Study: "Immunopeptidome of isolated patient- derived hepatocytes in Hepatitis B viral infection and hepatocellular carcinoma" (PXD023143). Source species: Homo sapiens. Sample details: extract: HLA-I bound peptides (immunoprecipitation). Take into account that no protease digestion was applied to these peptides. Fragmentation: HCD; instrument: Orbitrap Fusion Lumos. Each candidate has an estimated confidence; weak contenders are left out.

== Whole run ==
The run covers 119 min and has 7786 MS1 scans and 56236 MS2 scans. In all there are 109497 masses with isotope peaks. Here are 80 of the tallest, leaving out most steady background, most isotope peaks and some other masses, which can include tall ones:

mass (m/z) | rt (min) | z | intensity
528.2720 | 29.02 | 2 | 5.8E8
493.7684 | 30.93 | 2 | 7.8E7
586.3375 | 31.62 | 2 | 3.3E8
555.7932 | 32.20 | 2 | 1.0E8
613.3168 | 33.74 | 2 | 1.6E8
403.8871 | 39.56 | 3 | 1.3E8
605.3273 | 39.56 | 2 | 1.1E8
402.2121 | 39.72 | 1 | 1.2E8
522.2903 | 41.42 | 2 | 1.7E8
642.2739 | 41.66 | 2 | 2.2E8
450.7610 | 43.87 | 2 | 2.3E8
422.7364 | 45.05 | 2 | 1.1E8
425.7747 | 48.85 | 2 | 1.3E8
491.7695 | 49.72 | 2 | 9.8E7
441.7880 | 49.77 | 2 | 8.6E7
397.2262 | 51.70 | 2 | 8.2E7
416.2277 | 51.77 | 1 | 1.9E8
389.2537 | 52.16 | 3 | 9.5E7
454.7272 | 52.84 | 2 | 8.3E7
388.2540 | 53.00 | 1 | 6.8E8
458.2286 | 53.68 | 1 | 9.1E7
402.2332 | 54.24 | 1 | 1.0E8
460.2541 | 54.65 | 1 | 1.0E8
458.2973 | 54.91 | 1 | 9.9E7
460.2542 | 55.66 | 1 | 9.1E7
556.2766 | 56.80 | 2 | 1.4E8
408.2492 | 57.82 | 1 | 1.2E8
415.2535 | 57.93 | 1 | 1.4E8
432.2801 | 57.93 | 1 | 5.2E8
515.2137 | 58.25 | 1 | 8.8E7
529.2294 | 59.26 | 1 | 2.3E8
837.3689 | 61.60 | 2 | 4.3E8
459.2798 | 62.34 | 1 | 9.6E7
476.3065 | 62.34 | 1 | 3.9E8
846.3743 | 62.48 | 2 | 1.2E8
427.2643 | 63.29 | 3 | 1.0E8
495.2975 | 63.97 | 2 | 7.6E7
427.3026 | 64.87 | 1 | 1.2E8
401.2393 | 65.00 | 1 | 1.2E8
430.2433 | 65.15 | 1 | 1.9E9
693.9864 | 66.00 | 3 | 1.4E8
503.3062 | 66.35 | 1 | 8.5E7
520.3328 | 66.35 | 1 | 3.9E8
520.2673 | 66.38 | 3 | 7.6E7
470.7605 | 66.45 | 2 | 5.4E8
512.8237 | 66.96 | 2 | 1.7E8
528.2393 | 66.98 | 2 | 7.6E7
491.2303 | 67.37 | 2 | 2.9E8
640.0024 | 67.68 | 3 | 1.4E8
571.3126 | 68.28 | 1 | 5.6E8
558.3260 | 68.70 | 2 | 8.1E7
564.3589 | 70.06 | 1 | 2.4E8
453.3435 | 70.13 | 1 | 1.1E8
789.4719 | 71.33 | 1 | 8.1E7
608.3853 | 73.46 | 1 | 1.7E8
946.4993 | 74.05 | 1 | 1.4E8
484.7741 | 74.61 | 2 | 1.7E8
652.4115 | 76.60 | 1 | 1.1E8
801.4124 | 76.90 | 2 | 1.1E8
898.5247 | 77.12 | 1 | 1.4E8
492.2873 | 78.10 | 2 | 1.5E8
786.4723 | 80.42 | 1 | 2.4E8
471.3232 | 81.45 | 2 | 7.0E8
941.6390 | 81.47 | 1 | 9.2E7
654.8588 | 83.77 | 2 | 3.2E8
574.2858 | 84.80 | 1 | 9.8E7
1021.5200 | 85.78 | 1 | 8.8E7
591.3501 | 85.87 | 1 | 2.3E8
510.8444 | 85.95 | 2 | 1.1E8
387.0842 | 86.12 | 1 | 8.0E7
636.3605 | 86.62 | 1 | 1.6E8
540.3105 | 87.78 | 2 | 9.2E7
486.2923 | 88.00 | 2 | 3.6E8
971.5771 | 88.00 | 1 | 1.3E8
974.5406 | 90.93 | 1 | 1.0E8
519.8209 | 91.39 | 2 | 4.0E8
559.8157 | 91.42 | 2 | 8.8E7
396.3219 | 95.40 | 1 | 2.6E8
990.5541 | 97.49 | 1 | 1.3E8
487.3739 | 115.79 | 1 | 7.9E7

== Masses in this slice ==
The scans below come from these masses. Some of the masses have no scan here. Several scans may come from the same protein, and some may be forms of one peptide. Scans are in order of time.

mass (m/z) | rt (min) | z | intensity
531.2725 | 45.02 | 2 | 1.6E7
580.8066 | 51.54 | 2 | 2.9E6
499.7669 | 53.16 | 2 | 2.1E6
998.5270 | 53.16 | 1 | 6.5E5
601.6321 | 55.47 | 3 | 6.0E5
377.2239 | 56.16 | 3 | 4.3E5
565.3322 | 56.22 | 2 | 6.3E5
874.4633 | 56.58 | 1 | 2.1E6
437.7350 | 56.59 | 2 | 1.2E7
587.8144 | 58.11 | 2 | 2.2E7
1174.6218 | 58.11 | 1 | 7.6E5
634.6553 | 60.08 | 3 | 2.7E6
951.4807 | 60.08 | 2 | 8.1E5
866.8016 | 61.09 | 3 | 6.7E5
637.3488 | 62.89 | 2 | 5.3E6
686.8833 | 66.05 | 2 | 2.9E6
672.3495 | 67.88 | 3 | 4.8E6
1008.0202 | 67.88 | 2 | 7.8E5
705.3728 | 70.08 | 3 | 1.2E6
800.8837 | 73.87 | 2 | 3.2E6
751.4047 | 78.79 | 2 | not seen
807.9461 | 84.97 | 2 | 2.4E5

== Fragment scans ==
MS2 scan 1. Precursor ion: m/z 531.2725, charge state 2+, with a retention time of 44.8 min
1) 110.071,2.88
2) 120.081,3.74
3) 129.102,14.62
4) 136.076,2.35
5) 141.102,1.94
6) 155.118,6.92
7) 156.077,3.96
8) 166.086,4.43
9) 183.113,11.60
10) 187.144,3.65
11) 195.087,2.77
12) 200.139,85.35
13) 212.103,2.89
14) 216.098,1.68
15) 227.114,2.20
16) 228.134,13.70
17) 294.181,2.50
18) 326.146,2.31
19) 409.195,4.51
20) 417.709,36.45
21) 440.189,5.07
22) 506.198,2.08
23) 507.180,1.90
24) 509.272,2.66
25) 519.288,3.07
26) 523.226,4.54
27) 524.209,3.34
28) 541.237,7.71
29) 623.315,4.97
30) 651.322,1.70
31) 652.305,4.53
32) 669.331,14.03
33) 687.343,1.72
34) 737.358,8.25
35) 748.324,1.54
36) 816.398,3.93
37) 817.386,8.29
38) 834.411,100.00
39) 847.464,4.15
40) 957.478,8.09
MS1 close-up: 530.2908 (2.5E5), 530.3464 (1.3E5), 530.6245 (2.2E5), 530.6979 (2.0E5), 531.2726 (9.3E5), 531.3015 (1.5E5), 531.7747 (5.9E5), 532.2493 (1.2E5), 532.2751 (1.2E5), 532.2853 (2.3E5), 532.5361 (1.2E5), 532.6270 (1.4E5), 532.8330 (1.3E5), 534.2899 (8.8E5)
Match: NLPNNNTKF
ID confidence: very strong
Assignments: Imm-F at 120.081; y1 at 166.086; a2 at 200.139; internal PN at 212.103; internal NT at 216.098; b2 at 228.134; y2 at 294.181; internal PNN at 326.146; y7-NH3^2+ at 409.195; y7^2+ at 417.709; internal PNNN at 440.189; y4 at 509.272; internal PNNNT at 541.237; y5 at 623.315; internal PNNNTK at 669.331; y6 at 737.358; y7-H2O at 816.398; y7-NH3 at 817.386; y7 at 834.411

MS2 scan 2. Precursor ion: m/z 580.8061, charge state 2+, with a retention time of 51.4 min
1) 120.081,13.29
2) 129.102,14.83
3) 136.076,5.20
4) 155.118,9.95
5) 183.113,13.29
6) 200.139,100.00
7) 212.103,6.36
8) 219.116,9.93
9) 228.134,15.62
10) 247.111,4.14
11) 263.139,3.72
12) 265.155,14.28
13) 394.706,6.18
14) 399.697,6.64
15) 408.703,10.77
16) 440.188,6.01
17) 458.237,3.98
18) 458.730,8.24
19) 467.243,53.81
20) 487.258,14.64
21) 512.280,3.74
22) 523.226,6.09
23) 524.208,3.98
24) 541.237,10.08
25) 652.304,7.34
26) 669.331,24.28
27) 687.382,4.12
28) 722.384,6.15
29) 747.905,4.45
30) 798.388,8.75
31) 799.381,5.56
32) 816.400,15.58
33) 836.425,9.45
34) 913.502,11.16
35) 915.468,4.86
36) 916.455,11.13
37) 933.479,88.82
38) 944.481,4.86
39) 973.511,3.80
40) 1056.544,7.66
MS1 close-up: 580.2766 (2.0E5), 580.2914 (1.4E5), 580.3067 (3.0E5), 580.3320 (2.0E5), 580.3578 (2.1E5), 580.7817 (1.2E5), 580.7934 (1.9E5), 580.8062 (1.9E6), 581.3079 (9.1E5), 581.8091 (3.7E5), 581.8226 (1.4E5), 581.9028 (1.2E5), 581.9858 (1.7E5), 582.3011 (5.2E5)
Relative to scan 1, this peptide measures about 99.07 Da heavier. The peaks in common include that scan's b2. Shifted by that mass, divided by the ion's charge: scan 1's y1 to 265.155 (y2 here), y5 to 722.384 (y6 here), y6 to 836.425 (y7 here), y7 to 933.479 (y8 here), y7^2+ to 467.243 (y8^2+ here).
Match: NLPNNNTKFV
ID confidence: strong
Assignments: Imm-F at 120.081; a2 at 200.139; internal PN at 212.103; b2 at 228.134; y2 at 265.155; internal PNNN at 440.188; y8-H2O^2+ at 458.237; y8-NH3^2+ at 458.730; y8^2+ at 467.243; internal PNNNT at 541.237; internal PNNNTK at 669.331; y6 at 722.384; y7 at 836.425; y8-H2O at 915.468; y8-NH3 at 916.455; y8 at 933.479

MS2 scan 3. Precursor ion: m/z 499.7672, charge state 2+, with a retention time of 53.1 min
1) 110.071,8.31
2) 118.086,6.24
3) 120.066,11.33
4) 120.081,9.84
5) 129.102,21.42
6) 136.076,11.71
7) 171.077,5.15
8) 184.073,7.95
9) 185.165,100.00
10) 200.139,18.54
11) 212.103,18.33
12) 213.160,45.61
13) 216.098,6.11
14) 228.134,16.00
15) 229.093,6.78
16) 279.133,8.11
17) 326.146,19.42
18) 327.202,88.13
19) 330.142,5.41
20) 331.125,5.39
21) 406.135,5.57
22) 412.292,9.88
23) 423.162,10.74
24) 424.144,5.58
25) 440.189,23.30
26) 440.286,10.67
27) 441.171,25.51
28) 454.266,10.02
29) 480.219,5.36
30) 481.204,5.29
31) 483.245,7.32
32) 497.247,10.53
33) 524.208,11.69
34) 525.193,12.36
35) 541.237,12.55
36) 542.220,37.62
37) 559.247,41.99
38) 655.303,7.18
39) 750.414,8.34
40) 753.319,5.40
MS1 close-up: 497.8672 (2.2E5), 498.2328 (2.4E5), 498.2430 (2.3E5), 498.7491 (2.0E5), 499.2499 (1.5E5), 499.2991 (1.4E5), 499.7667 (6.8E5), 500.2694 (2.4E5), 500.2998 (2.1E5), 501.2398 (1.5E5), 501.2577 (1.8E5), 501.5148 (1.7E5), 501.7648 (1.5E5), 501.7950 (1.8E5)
Match: VINLPNNNT
ID confidence: very strong
Assignments: y1 at 120.066; a2 at 185.165; internal IN-CO at 200.139; internal PN at 212.103; b2 at 213.160; y2-H2O at 216.098; internal IN at 228.134; internal NN at 229.093; internal PNN at 326.146; b3 at 327.202; y3-H2O at 330.142; y3-NH3 at 331.125; a4 at 412.292; internal PNNN at 440.189; b4 at 440.286; y5-H2O at 541.237; y5-NH3 at 542.220; y5 at 559.247; y6-NH3 at 655.303

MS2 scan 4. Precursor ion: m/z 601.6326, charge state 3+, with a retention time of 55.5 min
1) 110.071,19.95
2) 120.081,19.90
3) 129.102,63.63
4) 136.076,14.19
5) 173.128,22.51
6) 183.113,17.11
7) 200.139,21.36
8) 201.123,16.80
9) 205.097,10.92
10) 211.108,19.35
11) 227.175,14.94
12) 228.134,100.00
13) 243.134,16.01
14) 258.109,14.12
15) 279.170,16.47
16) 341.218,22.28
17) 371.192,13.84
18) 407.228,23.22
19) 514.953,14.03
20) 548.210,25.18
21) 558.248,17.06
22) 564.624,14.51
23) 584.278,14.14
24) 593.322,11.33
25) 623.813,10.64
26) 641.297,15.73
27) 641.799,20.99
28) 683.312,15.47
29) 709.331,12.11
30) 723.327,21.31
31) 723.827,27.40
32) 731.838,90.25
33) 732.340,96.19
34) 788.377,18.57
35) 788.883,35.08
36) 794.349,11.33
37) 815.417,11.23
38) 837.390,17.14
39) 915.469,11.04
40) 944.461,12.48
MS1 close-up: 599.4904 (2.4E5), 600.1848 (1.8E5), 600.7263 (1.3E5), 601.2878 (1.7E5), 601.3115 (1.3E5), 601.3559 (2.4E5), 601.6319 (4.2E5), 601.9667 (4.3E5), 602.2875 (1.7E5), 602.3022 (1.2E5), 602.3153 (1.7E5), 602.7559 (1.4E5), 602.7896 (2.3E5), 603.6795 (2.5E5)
Match: INLPNNNTKFVHDNY
ID confidence: strong
Assignments: Imm-H at 110.071; Imm-F at 120.081; Imm-Y at 136.076; a2 at 200.139; b2-NH3 at 211.108; b2 at 228.134; b3 at 341.218; y4 at 548.210; y11^2+ at 683.312; y12-NH3^2+ at 723.327; y12-NH3^2+ isotope at 723.827; y12^2+ at 731.838; y12^2+ isotope at 732.340; y13^2+ at 788.377; y13^2+ isotope at 788.883; y6 at 794.349

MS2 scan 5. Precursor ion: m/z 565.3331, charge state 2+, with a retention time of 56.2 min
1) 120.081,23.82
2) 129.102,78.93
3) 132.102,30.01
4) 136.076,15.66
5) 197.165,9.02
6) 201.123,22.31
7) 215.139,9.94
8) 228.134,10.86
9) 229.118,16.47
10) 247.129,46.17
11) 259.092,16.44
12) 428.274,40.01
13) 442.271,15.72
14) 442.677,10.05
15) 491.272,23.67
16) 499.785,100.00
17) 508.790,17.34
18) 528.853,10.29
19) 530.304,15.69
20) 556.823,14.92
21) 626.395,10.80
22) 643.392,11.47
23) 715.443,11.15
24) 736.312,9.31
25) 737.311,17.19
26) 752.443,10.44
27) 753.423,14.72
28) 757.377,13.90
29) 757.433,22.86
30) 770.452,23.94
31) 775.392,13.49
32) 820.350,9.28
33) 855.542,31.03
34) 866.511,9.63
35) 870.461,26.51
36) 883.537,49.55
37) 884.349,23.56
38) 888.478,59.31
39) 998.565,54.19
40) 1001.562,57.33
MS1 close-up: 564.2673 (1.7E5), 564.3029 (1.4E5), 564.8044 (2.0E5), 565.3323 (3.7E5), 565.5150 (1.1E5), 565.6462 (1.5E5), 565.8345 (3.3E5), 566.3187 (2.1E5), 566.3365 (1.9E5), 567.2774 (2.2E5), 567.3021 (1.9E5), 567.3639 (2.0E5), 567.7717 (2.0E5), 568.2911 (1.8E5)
Match: KLIRDGSIDL
ID confidence: very strong
Assignments: y1 at 132.102; internal SI at 201.123; y2-H2O at 229.118; y2 at 247.129; b8^2+ at 442.271; b9-NH3^2+ at 491.272; b9^2+ at 499.785; precursor-NH3^2+ at 556.823; b5 at 626.395; b7-H2O at 752.443; b7-NH3 at 753.423; y7-H2O at 757.377; b7 at 770.452; y7 at 775.392; a8 at 855.542; b8-NH3 at 866.511; y8-H2O at 870.461; b8 at 883.537; y8 at 888.478; b9 at 998.565; y9 at 1001.562

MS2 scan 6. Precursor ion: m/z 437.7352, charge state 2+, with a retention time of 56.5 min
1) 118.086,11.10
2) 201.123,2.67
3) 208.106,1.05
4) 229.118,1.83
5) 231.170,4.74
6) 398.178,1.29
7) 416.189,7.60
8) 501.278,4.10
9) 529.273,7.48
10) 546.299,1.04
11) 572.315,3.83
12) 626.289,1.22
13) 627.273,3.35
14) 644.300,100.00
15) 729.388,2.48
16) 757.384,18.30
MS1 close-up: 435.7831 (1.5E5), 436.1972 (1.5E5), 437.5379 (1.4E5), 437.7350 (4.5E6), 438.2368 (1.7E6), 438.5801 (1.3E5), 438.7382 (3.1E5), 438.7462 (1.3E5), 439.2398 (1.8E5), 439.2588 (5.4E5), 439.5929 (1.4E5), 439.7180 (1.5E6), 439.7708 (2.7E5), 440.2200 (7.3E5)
Match: RDGSIDLV
ID confidence: very strong
Assignments: y1 at 118.086; internal SI at 201.123; internal ID at 229.118; y2 at 231.170; b4-H2O at 398.178; b4 at 416.189; a5 at 501.278; b5 at 529.273; b6-H2O at 626.289; b6-NH3 at 627.273; b6 at 644.300; a7 at 729.388; b7 at 757.384

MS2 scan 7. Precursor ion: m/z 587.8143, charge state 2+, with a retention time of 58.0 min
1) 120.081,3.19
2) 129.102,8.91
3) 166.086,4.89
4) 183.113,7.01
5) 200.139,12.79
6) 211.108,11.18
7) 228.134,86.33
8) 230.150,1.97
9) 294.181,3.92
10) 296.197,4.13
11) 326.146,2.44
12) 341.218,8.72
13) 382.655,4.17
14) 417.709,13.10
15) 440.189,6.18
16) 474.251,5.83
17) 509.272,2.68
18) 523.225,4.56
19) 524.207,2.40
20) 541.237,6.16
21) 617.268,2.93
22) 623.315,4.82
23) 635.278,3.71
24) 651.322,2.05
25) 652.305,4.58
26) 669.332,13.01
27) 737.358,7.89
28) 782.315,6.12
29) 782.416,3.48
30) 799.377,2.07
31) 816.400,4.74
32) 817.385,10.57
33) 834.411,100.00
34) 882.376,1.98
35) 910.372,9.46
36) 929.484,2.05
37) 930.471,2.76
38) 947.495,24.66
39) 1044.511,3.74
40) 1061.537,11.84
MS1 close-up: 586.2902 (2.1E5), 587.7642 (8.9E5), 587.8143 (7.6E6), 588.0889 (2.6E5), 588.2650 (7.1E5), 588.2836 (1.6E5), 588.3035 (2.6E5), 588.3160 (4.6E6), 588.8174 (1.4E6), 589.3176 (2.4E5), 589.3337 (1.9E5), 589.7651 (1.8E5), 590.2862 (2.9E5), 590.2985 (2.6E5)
Compared with scan 1, the neutral mass is about 113.08 Da heavier. Shared peaks include that scan's y1, y2, y4, y5, y6, y7 and y7^2+. Moved by the same mass: that scan's b2 to 341.218 (b3 here).
Match: INLPNNNTKF
ID confidence: very strong
Assignments: Imm-F at 120.081; y1 at 166.086; a2 at 200.139; b2-NH3 at 211.108; b2 at 228.134; internal TK at 230.150; y2 at 294.181; internal PNN at 326.146; b3 at 341.218; y7^2+ at 417.709; internal PNNN at 440.189; y8^2+ at 474.251; y4 at 509.272; internal PNNNT at 541.237; y5 at 623.315; internal PNNNTK at 669.332; y6 at 737.358; y7-H2O at 816.400; y7-NH3 at 817.385; y7 at 834.411; y8-H2O at 929.484; y8-NH3 at 930.471; y8 at 947.495; y9-NH3 at 1044.511; y9 at 1061.537

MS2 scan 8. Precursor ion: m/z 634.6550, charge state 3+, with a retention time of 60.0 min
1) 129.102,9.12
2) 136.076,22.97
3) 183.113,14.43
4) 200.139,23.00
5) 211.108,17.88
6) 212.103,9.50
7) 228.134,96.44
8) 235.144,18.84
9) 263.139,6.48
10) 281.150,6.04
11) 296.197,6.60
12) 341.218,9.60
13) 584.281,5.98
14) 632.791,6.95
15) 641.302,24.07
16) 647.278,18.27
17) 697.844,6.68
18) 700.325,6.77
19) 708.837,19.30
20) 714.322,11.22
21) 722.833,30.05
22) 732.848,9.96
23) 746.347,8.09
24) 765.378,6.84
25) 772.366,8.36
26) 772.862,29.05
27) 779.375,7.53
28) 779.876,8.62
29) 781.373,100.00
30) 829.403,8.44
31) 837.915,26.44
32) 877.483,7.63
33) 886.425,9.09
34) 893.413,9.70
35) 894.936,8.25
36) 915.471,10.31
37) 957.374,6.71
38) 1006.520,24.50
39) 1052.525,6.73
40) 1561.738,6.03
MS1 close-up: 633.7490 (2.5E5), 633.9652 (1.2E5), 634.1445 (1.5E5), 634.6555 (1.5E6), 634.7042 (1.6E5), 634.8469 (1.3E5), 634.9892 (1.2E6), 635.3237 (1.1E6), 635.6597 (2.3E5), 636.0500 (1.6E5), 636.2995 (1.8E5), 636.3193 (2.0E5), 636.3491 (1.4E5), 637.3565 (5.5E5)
Against scan 4, the neutral mass is about 99.07 Da heavier. The peaks in common include that scan's b2 and b3. Moved by the same mass, divided by the ion's charge: that scan's y4 to 647.278 (y5 here), y6 to 893.413 (y7 here), y11^2+ to 732.848 (y12^2+ here), y12^2+ to 781.373 (y13^2+ here), y13^2+ to 837.915 (y14^2+ here).
Match: INLPNNNTKFVHDNYV
ID confidence: very strong
Assignments: Imm-Y at 136.076; a2 at 200.139; b2-NH3 at 211.108; internal PN at 212.103; b2 at 228.134; y2-H2O at 263.139; y2 at 281.150; b3 at 341.218; y5 at 647.278; y12^2+ at 732.848; y6 at 746.347; y13-H2O^2+ at 772.366; y13-NH3^2+ at 772.862; y13^2+ at 781.373; y14-NH3^2+ at 829.403; y14^2+ at 837.915; y15-NH3^2+ at 886.425; y7 at 893.413; y15^2+ at 894.936; y13 at 1561.738

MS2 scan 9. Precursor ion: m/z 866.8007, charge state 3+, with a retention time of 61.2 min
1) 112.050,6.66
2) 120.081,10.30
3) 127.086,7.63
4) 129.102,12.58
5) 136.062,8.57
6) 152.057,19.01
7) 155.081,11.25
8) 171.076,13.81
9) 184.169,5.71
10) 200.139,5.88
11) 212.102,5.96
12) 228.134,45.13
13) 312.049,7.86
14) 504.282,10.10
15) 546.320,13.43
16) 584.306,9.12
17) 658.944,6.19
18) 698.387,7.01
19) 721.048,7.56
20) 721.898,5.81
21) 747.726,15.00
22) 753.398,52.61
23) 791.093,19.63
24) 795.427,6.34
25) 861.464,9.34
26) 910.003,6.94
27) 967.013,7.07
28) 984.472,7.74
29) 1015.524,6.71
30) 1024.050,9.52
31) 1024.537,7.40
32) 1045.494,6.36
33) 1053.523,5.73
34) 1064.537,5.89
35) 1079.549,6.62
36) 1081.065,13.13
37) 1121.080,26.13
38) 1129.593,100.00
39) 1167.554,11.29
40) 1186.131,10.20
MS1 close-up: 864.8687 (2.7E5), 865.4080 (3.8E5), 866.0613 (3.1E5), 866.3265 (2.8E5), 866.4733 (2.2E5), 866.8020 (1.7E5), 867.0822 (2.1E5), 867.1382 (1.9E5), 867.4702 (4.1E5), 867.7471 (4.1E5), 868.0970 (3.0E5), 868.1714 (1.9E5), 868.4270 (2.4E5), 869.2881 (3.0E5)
Compared with scan 8, the neutral mass is about 696.44 Da heavier. Shared peaks include scan 8's b2. Shifted by that mass, divided by the ion's charge: that scan's y12^2+ to 1081.065 (y18^2+ here), y13^2+ to 1129.593 (y19^2+ here), y14^2+ to 1186.131 (y20^2+ here).
Match: INLPNNNTKFVHDNYVIRRTAV
ID confidence: strong
Assignments: Imm-F at 120.081; a2 at 200.139; internal PN at 212.102; b2 at 228.134; y9^2+ at 546.320; y12^2+ at 721.898; y19^3+ at 753.398; y20^3+ at 791.093; y13^2+ at 795.427; y15^2+ at 910.003; y16^2+ at 967.013; y17-NH3^2+ at 1015.524; y17^2+ at 1024.050; y18^2+ at 1081.065; y19-NH3^2+ at 1121.080; y19^2+ at 1129.593; y20^2+ at 1186.131

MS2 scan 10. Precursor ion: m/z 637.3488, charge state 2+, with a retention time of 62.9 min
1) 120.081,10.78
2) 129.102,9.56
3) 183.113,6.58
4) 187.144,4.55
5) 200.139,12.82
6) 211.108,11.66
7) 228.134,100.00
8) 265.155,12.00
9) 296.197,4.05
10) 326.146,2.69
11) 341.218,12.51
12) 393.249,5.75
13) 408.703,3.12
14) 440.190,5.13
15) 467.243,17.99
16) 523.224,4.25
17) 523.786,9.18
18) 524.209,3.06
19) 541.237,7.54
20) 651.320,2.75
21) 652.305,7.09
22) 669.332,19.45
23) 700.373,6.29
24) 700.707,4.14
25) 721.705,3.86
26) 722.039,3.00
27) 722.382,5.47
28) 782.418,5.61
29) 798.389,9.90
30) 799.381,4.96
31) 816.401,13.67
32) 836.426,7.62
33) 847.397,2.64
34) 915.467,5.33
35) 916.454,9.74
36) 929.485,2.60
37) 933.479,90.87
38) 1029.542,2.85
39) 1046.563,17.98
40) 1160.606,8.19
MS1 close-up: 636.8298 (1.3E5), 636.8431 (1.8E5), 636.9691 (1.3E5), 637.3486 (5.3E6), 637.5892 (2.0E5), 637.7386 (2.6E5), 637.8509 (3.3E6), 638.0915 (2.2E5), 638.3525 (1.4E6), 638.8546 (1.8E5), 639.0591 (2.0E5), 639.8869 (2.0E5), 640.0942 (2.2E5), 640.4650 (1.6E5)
Compared with scan 7, this peptide measures about 99.07 Da heavier. Recurring here: scan 7's b2 and b3. Moved by the same mass: scan 7's y1 to 265.155 (y2 here), y2 to 393.249 (y3 here), y5 to 722.382 (y6 here), y6 to 836.426 (y7 here), y7 to 933.479 (y8 here).
Match: INLPNNNTKFV
ID confidence: very strong
Assignments: Imm-F at 120.081; a2 at 200.139; b2-NH3 at 211.108; b2 at 228.134; y2 at 265.155; internal PNN at 326.146; b3 at 341.218; y3 at 393.249; internal PNNN at 440.190; y8^2+ at 467.243; y9^2+ at 523.786; internal PNNNT at 541.237; internal PNNNTK at 669.332; y6 at 722.382; y7 at 836.426; y8-H2O at 915.467; y8-NH3 at 916.454; y8 at 933.479; y9-NH3 at 1029.542; y9 at 1046.563; y10 at 1160.606

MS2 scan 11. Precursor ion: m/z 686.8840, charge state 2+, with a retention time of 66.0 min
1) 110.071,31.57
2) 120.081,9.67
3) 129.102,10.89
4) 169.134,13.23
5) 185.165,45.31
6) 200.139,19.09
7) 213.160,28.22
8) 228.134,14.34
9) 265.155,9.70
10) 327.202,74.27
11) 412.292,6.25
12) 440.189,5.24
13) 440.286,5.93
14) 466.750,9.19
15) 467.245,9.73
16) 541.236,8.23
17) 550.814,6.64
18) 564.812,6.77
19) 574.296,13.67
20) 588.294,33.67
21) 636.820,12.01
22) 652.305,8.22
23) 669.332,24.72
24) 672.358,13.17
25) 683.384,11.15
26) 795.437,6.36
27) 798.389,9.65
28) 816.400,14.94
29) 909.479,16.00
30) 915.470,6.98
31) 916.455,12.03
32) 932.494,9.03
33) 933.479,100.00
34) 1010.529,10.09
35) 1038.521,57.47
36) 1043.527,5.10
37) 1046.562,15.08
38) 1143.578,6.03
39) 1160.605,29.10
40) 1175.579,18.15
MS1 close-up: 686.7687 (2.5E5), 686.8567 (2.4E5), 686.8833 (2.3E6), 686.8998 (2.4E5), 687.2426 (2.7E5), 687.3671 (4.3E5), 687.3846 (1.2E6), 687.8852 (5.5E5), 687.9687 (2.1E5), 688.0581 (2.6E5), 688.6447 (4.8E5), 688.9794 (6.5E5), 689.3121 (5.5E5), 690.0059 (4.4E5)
Compared with scan 10, the neutral mass is about 99.07 Da heavier. Recurring here: that scan's y2, y8, y8^2+, y9 and y10. Moved by the same mass: scan 10's b2 to 327.202 (b3 here), b3 to 440.286 (b4 here).
Match: VINLPNNNTKFV
ID confidence: strong
Assignments: Imm-F at 120.081; a2 at 185.165; internal IN-CO at 200.139; b2 at 213.160; internal IN at 228.134; y2 at 265.155; b3 at 327.202; a4 at 412.292; internal PNNN at 440.189; b4 at 440.286; y8^2+ at 467.245; internal PNNNT at 541.236; internal PNNNTK at 669.332; y8-H2O at 915.470; y8-NH3 at 916.455; y8 at 933.479; y9 at 1046.562; y10-NH3 at 1143.578; y10 at 1160.605

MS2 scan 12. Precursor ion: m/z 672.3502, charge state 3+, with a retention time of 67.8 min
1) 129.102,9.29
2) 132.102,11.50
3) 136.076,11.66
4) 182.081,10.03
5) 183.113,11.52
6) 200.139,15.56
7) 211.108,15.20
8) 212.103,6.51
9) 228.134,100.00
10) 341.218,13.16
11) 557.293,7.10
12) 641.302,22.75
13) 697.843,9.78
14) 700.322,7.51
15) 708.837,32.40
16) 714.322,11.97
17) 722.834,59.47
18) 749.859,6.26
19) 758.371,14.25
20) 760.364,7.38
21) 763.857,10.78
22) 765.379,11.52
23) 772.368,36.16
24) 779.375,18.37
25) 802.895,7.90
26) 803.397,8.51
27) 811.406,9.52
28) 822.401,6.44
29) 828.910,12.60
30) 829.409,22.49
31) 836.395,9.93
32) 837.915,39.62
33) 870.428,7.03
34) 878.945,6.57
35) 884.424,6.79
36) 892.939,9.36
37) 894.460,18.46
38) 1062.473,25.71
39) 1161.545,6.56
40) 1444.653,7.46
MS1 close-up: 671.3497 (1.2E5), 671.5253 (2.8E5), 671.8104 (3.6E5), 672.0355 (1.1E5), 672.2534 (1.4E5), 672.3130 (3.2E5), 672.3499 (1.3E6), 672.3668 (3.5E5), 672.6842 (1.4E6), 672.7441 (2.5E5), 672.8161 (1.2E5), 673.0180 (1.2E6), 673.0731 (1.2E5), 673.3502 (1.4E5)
Against scan 8, this peptide measures about 113.09 Da heavier. Recurring here: scan 8's b2 and b3. Shifted by that mass, divided by the ion's charge: that scan's y5 to 760.364 (y6 here), y13^2+ to 837.915 (y14^2+ here), y14^2+ to 894.460 (y15^2+ here).
Match: INLPNNNTKFVHDNYVI
ID confidence: strong
Assignments: y1 at 132.102; Imm-Y at 136.076; a2 at 200.139; b2-NH3 at 211.108; internal PN at 212.103; b2 at 228.134; b3 at 341.218; y6 at 760.364; b14-NH3^2+ at 802.895; b14-NH3^2+ isotope at 803.397; b14^2+ at 811.406; y14-H2O^2+ at 828.910; y14-NH3^2+ at 829.409; y14^2+ at 837.915; b15-NH3^2+ at 884.424; b15^2+ at 892.939; y15^2+ at 894.460

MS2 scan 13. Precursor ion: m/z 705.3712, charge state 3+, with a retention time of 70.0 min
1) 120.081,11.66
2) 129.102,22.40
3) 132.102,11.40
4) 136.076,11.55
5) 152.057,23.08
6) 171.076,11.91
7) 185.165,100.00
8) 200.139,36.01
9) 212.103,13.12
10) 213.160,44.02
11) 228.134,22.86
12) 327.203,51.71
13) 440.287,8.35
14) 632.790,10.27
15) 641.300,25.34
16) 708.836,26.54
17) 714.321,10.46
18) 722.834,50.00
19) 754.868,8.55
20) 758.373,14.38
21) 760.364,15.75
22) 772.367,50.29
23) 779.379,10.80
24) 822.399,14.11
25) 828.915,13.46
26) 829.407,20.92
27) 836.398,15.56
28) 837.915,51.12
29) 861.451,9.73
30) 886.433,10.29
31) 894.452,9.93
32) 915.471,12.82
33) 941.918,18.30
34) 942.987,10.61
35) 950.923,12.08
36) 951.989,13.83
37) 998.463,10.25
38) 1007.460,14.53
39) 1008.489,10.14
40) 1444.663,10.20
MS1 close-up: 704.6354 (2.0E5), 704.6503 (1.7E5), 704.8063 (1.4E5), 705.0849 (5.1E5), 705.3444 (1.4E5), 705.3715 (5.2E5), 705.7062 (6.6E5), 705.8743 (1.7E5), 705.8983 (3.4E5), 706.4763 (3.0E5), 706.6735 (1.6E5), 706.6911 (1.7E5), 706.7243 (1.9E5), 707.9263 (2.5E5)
Compared with scan 12, the neutral mass is about 99.06 Da heavier. The peaks in common include that scan's y1, y6, y14^2+ and y15^2+. Shifted by that mass: that scan's b2 to 327.203 (b3 here), b3 to 440.287 (b4 here).
Match: VINLPNNNTKFVHDNYVI
ID confidence: strong
Assignments: Imm-F at 120.081; y1 at 132.102; Imm-Y at 136.076; a2 at 185.165; internal IN-CO at 200.139; internal PN at 212.103; b2 at 213.160; internal IN at 228.134; b3 at 327.203; b4 at 440.287; y6 at 760.364; y14-H2O^2+ at 828.915; y14-NH3^2+ at 829.407; y14^2+ at 837.915; b8-H2O at 861.451; y15^2+ at 894.452

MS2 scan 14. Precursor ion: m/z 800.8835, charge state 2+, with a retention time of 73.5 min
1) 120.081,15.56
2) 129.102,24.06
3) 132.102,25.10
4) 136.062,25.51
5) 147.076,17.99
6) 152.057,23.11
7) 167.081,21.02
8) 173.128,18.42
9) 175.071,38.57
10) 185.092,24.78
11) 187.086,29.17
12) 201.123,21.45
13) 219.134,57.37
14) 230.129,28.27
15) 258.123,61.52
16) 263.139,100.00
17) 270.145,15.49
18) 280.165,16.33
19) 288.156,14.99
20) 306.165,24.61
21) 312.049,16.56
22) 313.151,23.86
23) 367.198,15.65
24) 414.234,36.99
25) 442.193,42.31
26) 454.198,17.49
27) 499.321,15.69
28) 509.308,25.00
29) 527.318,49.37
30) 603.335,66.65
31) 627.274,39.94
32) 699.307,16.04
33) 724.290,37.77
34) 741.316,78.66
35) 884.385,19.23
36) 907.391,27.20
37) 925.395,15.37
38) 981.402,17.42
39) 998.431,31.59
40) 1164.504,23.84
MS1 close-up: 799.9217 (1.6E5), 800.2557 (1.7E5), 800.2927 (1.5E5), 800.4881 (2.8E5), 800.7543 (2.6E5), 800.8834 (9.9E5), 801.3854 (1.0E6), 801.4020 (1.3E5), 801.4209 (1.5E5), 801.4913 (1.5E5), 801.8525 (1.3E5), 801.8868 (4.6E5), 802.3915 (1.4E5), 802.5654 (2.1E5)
Match: AWPSQEGQNPSLSSI
ID confidence: very strong
Assignments: y1 at 132.102; y2-H2O at 201.123; y2 at 219.134; a2 at 230.129; b2 at 258.123; y3-H2O at 288.156; y3 at 306.165; internal PSQ at 313.151; internal PSQE at 442.193; y6 at 603.335; internal PSQEGQ at 627.274; b6 at 699.307; b8 at 884.385; b9-NH3 at 981.402; b9 at 998.431; b11-H2O at 1164.504

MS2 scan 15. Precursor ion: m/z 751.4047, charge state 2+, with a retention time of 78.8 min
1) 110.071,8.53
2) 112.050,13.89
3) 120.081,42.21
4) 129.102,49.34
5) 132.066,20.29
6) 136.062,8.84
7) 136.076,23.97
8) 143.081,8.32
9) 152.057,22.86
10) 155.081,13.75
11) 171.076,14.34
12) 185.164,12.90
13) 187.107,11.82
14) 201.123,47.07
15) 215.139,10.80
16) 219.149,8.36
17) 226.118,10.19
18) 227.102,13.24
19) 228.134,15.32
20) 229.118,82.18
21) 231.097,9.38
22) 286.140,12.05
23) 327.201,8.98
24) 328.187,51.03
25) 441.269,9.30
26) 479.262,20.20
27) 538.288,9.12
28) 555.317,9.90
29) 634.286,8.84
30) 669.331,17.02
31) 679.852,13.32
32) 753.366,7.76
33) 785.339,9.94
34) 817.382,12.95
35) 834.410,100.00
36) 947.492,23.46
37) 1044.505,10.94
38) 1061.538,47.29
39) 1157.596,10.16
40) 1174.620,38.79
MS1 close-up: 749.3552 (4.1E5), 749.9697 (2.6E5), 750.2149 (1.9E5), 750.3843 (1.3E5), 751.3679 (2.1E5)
Against scan 7, the neutral mass is about 327.18 Da heavier. Shared peaks include that scan's y7, y8 and y9. Moved by the same mass: that scan's b2 to 555.317 (b5 here).
Match: DLVINLPNNNTKF
ID confidence: strong
Assignments: Imm-F at 120.081; a2 at 201.123; internal IN at 228.134; b2 at 229.118; internal VIN at 327.201; b3 at 328.187; b4 at 441.269; b5-NH3 at 538.288; b5 at 555.317; internal PNNNTK at 669.331; y7-NH3 at 817.382; y7 at 834.410; y8 at 947.492; y9-NH3 at 1044.505; y9 at 1061.538; y10-NH3 at 1157.596; y10 at 1174.620

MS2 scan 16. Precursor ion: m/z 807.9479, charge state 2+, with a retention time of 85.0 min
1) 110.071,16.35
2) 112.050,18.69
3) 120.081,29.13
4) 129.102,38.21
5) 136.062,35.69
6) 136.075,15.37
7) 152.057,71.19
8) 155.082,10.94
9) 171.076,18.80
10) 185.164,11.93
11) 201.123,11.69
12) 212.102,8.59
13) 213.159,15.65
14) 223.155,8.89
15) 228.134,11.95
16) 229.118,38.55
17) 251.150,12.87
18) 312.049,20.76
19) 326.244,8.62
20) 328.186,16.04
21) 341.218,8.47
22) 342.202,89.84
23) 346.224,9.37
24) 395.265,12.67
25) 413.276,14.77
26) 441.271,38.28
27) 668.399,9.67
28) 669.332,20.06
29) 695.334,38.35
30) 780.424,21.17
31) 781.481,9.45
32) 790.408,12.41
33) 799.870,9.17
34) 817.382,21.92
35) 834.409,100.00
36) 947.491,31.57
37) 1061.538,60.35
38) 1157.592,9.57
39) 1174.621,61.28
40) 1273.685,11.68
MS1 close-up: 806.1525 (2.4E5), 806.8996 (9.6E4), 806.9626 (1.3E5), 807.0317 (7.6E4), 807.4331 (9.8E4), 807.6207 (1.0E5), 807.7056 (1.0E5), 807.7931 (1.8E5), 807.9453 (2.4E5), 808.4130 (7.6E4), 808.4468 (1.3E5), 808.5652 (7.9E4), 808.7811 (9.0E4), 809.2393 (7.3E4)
Relative to scan 15, the neutral mass is about 113.09 Da heavier. Shared peaks include scan 15's y7, y8, y9 and y10. Shifted by that mass: scan 15's b2 to 342.202 (b3 here), b3 to 441.271 (b4 here), b5 to 668.399 (b6 here).
Match: IDLVINLPNNNTKF
ID confidence: strong
Assignments: Imm-F at 120.081; internal LV-CO at 185.164; a2 at 201.123; internal PN at 212.102; internal LV at 213.159; internal IN at 228.134; b2 at 229.118; internal LVI at 326.244; internal DLV at 328.186; internal INL at 341.218; b3 at 342.202; a4 at 413.276; b4 at 441.271; b6 at 668.399; internal PNNNTK at 669.332; b7 at 781.481; y7-NH3 at 817.382; y7 at 834.409; y8 at 947.491; y9 at 1061.538; y10-NH3 at 1157.592; y10 at 1174.621; y11 at 1273.685

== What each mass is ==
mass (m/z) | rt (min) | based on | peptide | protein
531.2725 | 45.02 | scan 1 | NLPNNNTKF | CPS1
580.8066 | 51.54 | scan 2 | NLPNNNTKFV | CPS1
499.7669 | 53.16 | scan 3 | VINLPNNNT | CPS1
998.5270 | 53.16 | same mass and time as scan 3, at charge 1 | VINLPNNNT | CPS1
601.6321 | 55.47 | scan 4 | INLPNNNTKFVHDNY | CPS1
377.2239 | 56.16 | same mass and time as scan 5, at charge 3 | KLIRDGSIDL | CPS1
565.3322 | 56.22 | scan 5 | KLIRDGSIDL | CPS1
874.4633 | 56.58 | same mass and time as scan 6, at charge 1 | RDGSIDLV | CPS1
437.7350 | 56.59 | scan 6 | RDGSIDLV | CPS1
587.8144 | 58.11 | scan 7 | INLPNNNTKF | CPS1
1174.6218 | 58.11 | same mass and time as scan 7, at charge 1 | INLPNNNTKF | CPS1
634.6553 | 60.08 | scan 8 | INLPNNNTKFVHDNYV | CPS1
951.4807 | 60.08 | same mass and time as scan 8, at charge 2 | INLPNNNTKFVHDNYV | CPS1
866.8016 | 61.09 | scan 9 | INLPNNNTKFVHDNYVIRRTAV | CPS1
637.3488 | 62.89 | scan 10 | INLPNNNTKFV | CPS1
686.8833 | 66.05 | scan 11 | VINLPNNNTKFV | CPS1
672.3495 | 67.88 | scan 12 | INLPNNNTKFVHDNYVI | CPS1
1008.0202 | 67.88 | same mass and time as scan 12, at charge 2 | INLPNNNTKFVHDNYVI | CPS1
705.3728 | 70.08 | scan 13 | VINLPNNNTKFVHDNYVI | CPS1
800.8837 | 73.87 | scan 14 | AWPSQEGQNPSLSSI | CPS1
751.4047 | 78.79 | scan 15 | DLVINLPNNNTKF | CPS1
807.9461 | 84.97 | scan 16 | IDLVINLPNNNTKF | CPS1

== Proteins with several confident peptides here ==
- Scans 1, 2, 3, 4, 5, 6, 7, 8, 9, 10, 11, 12, 13, 14, 15 and 16: 16 peptides of Carbamoyl-phosphate synthase [ammonia], mitochondrial (CPS1, P31327). These scans cover residues 1409-1423 and 1425-1457 of its 1500 residues.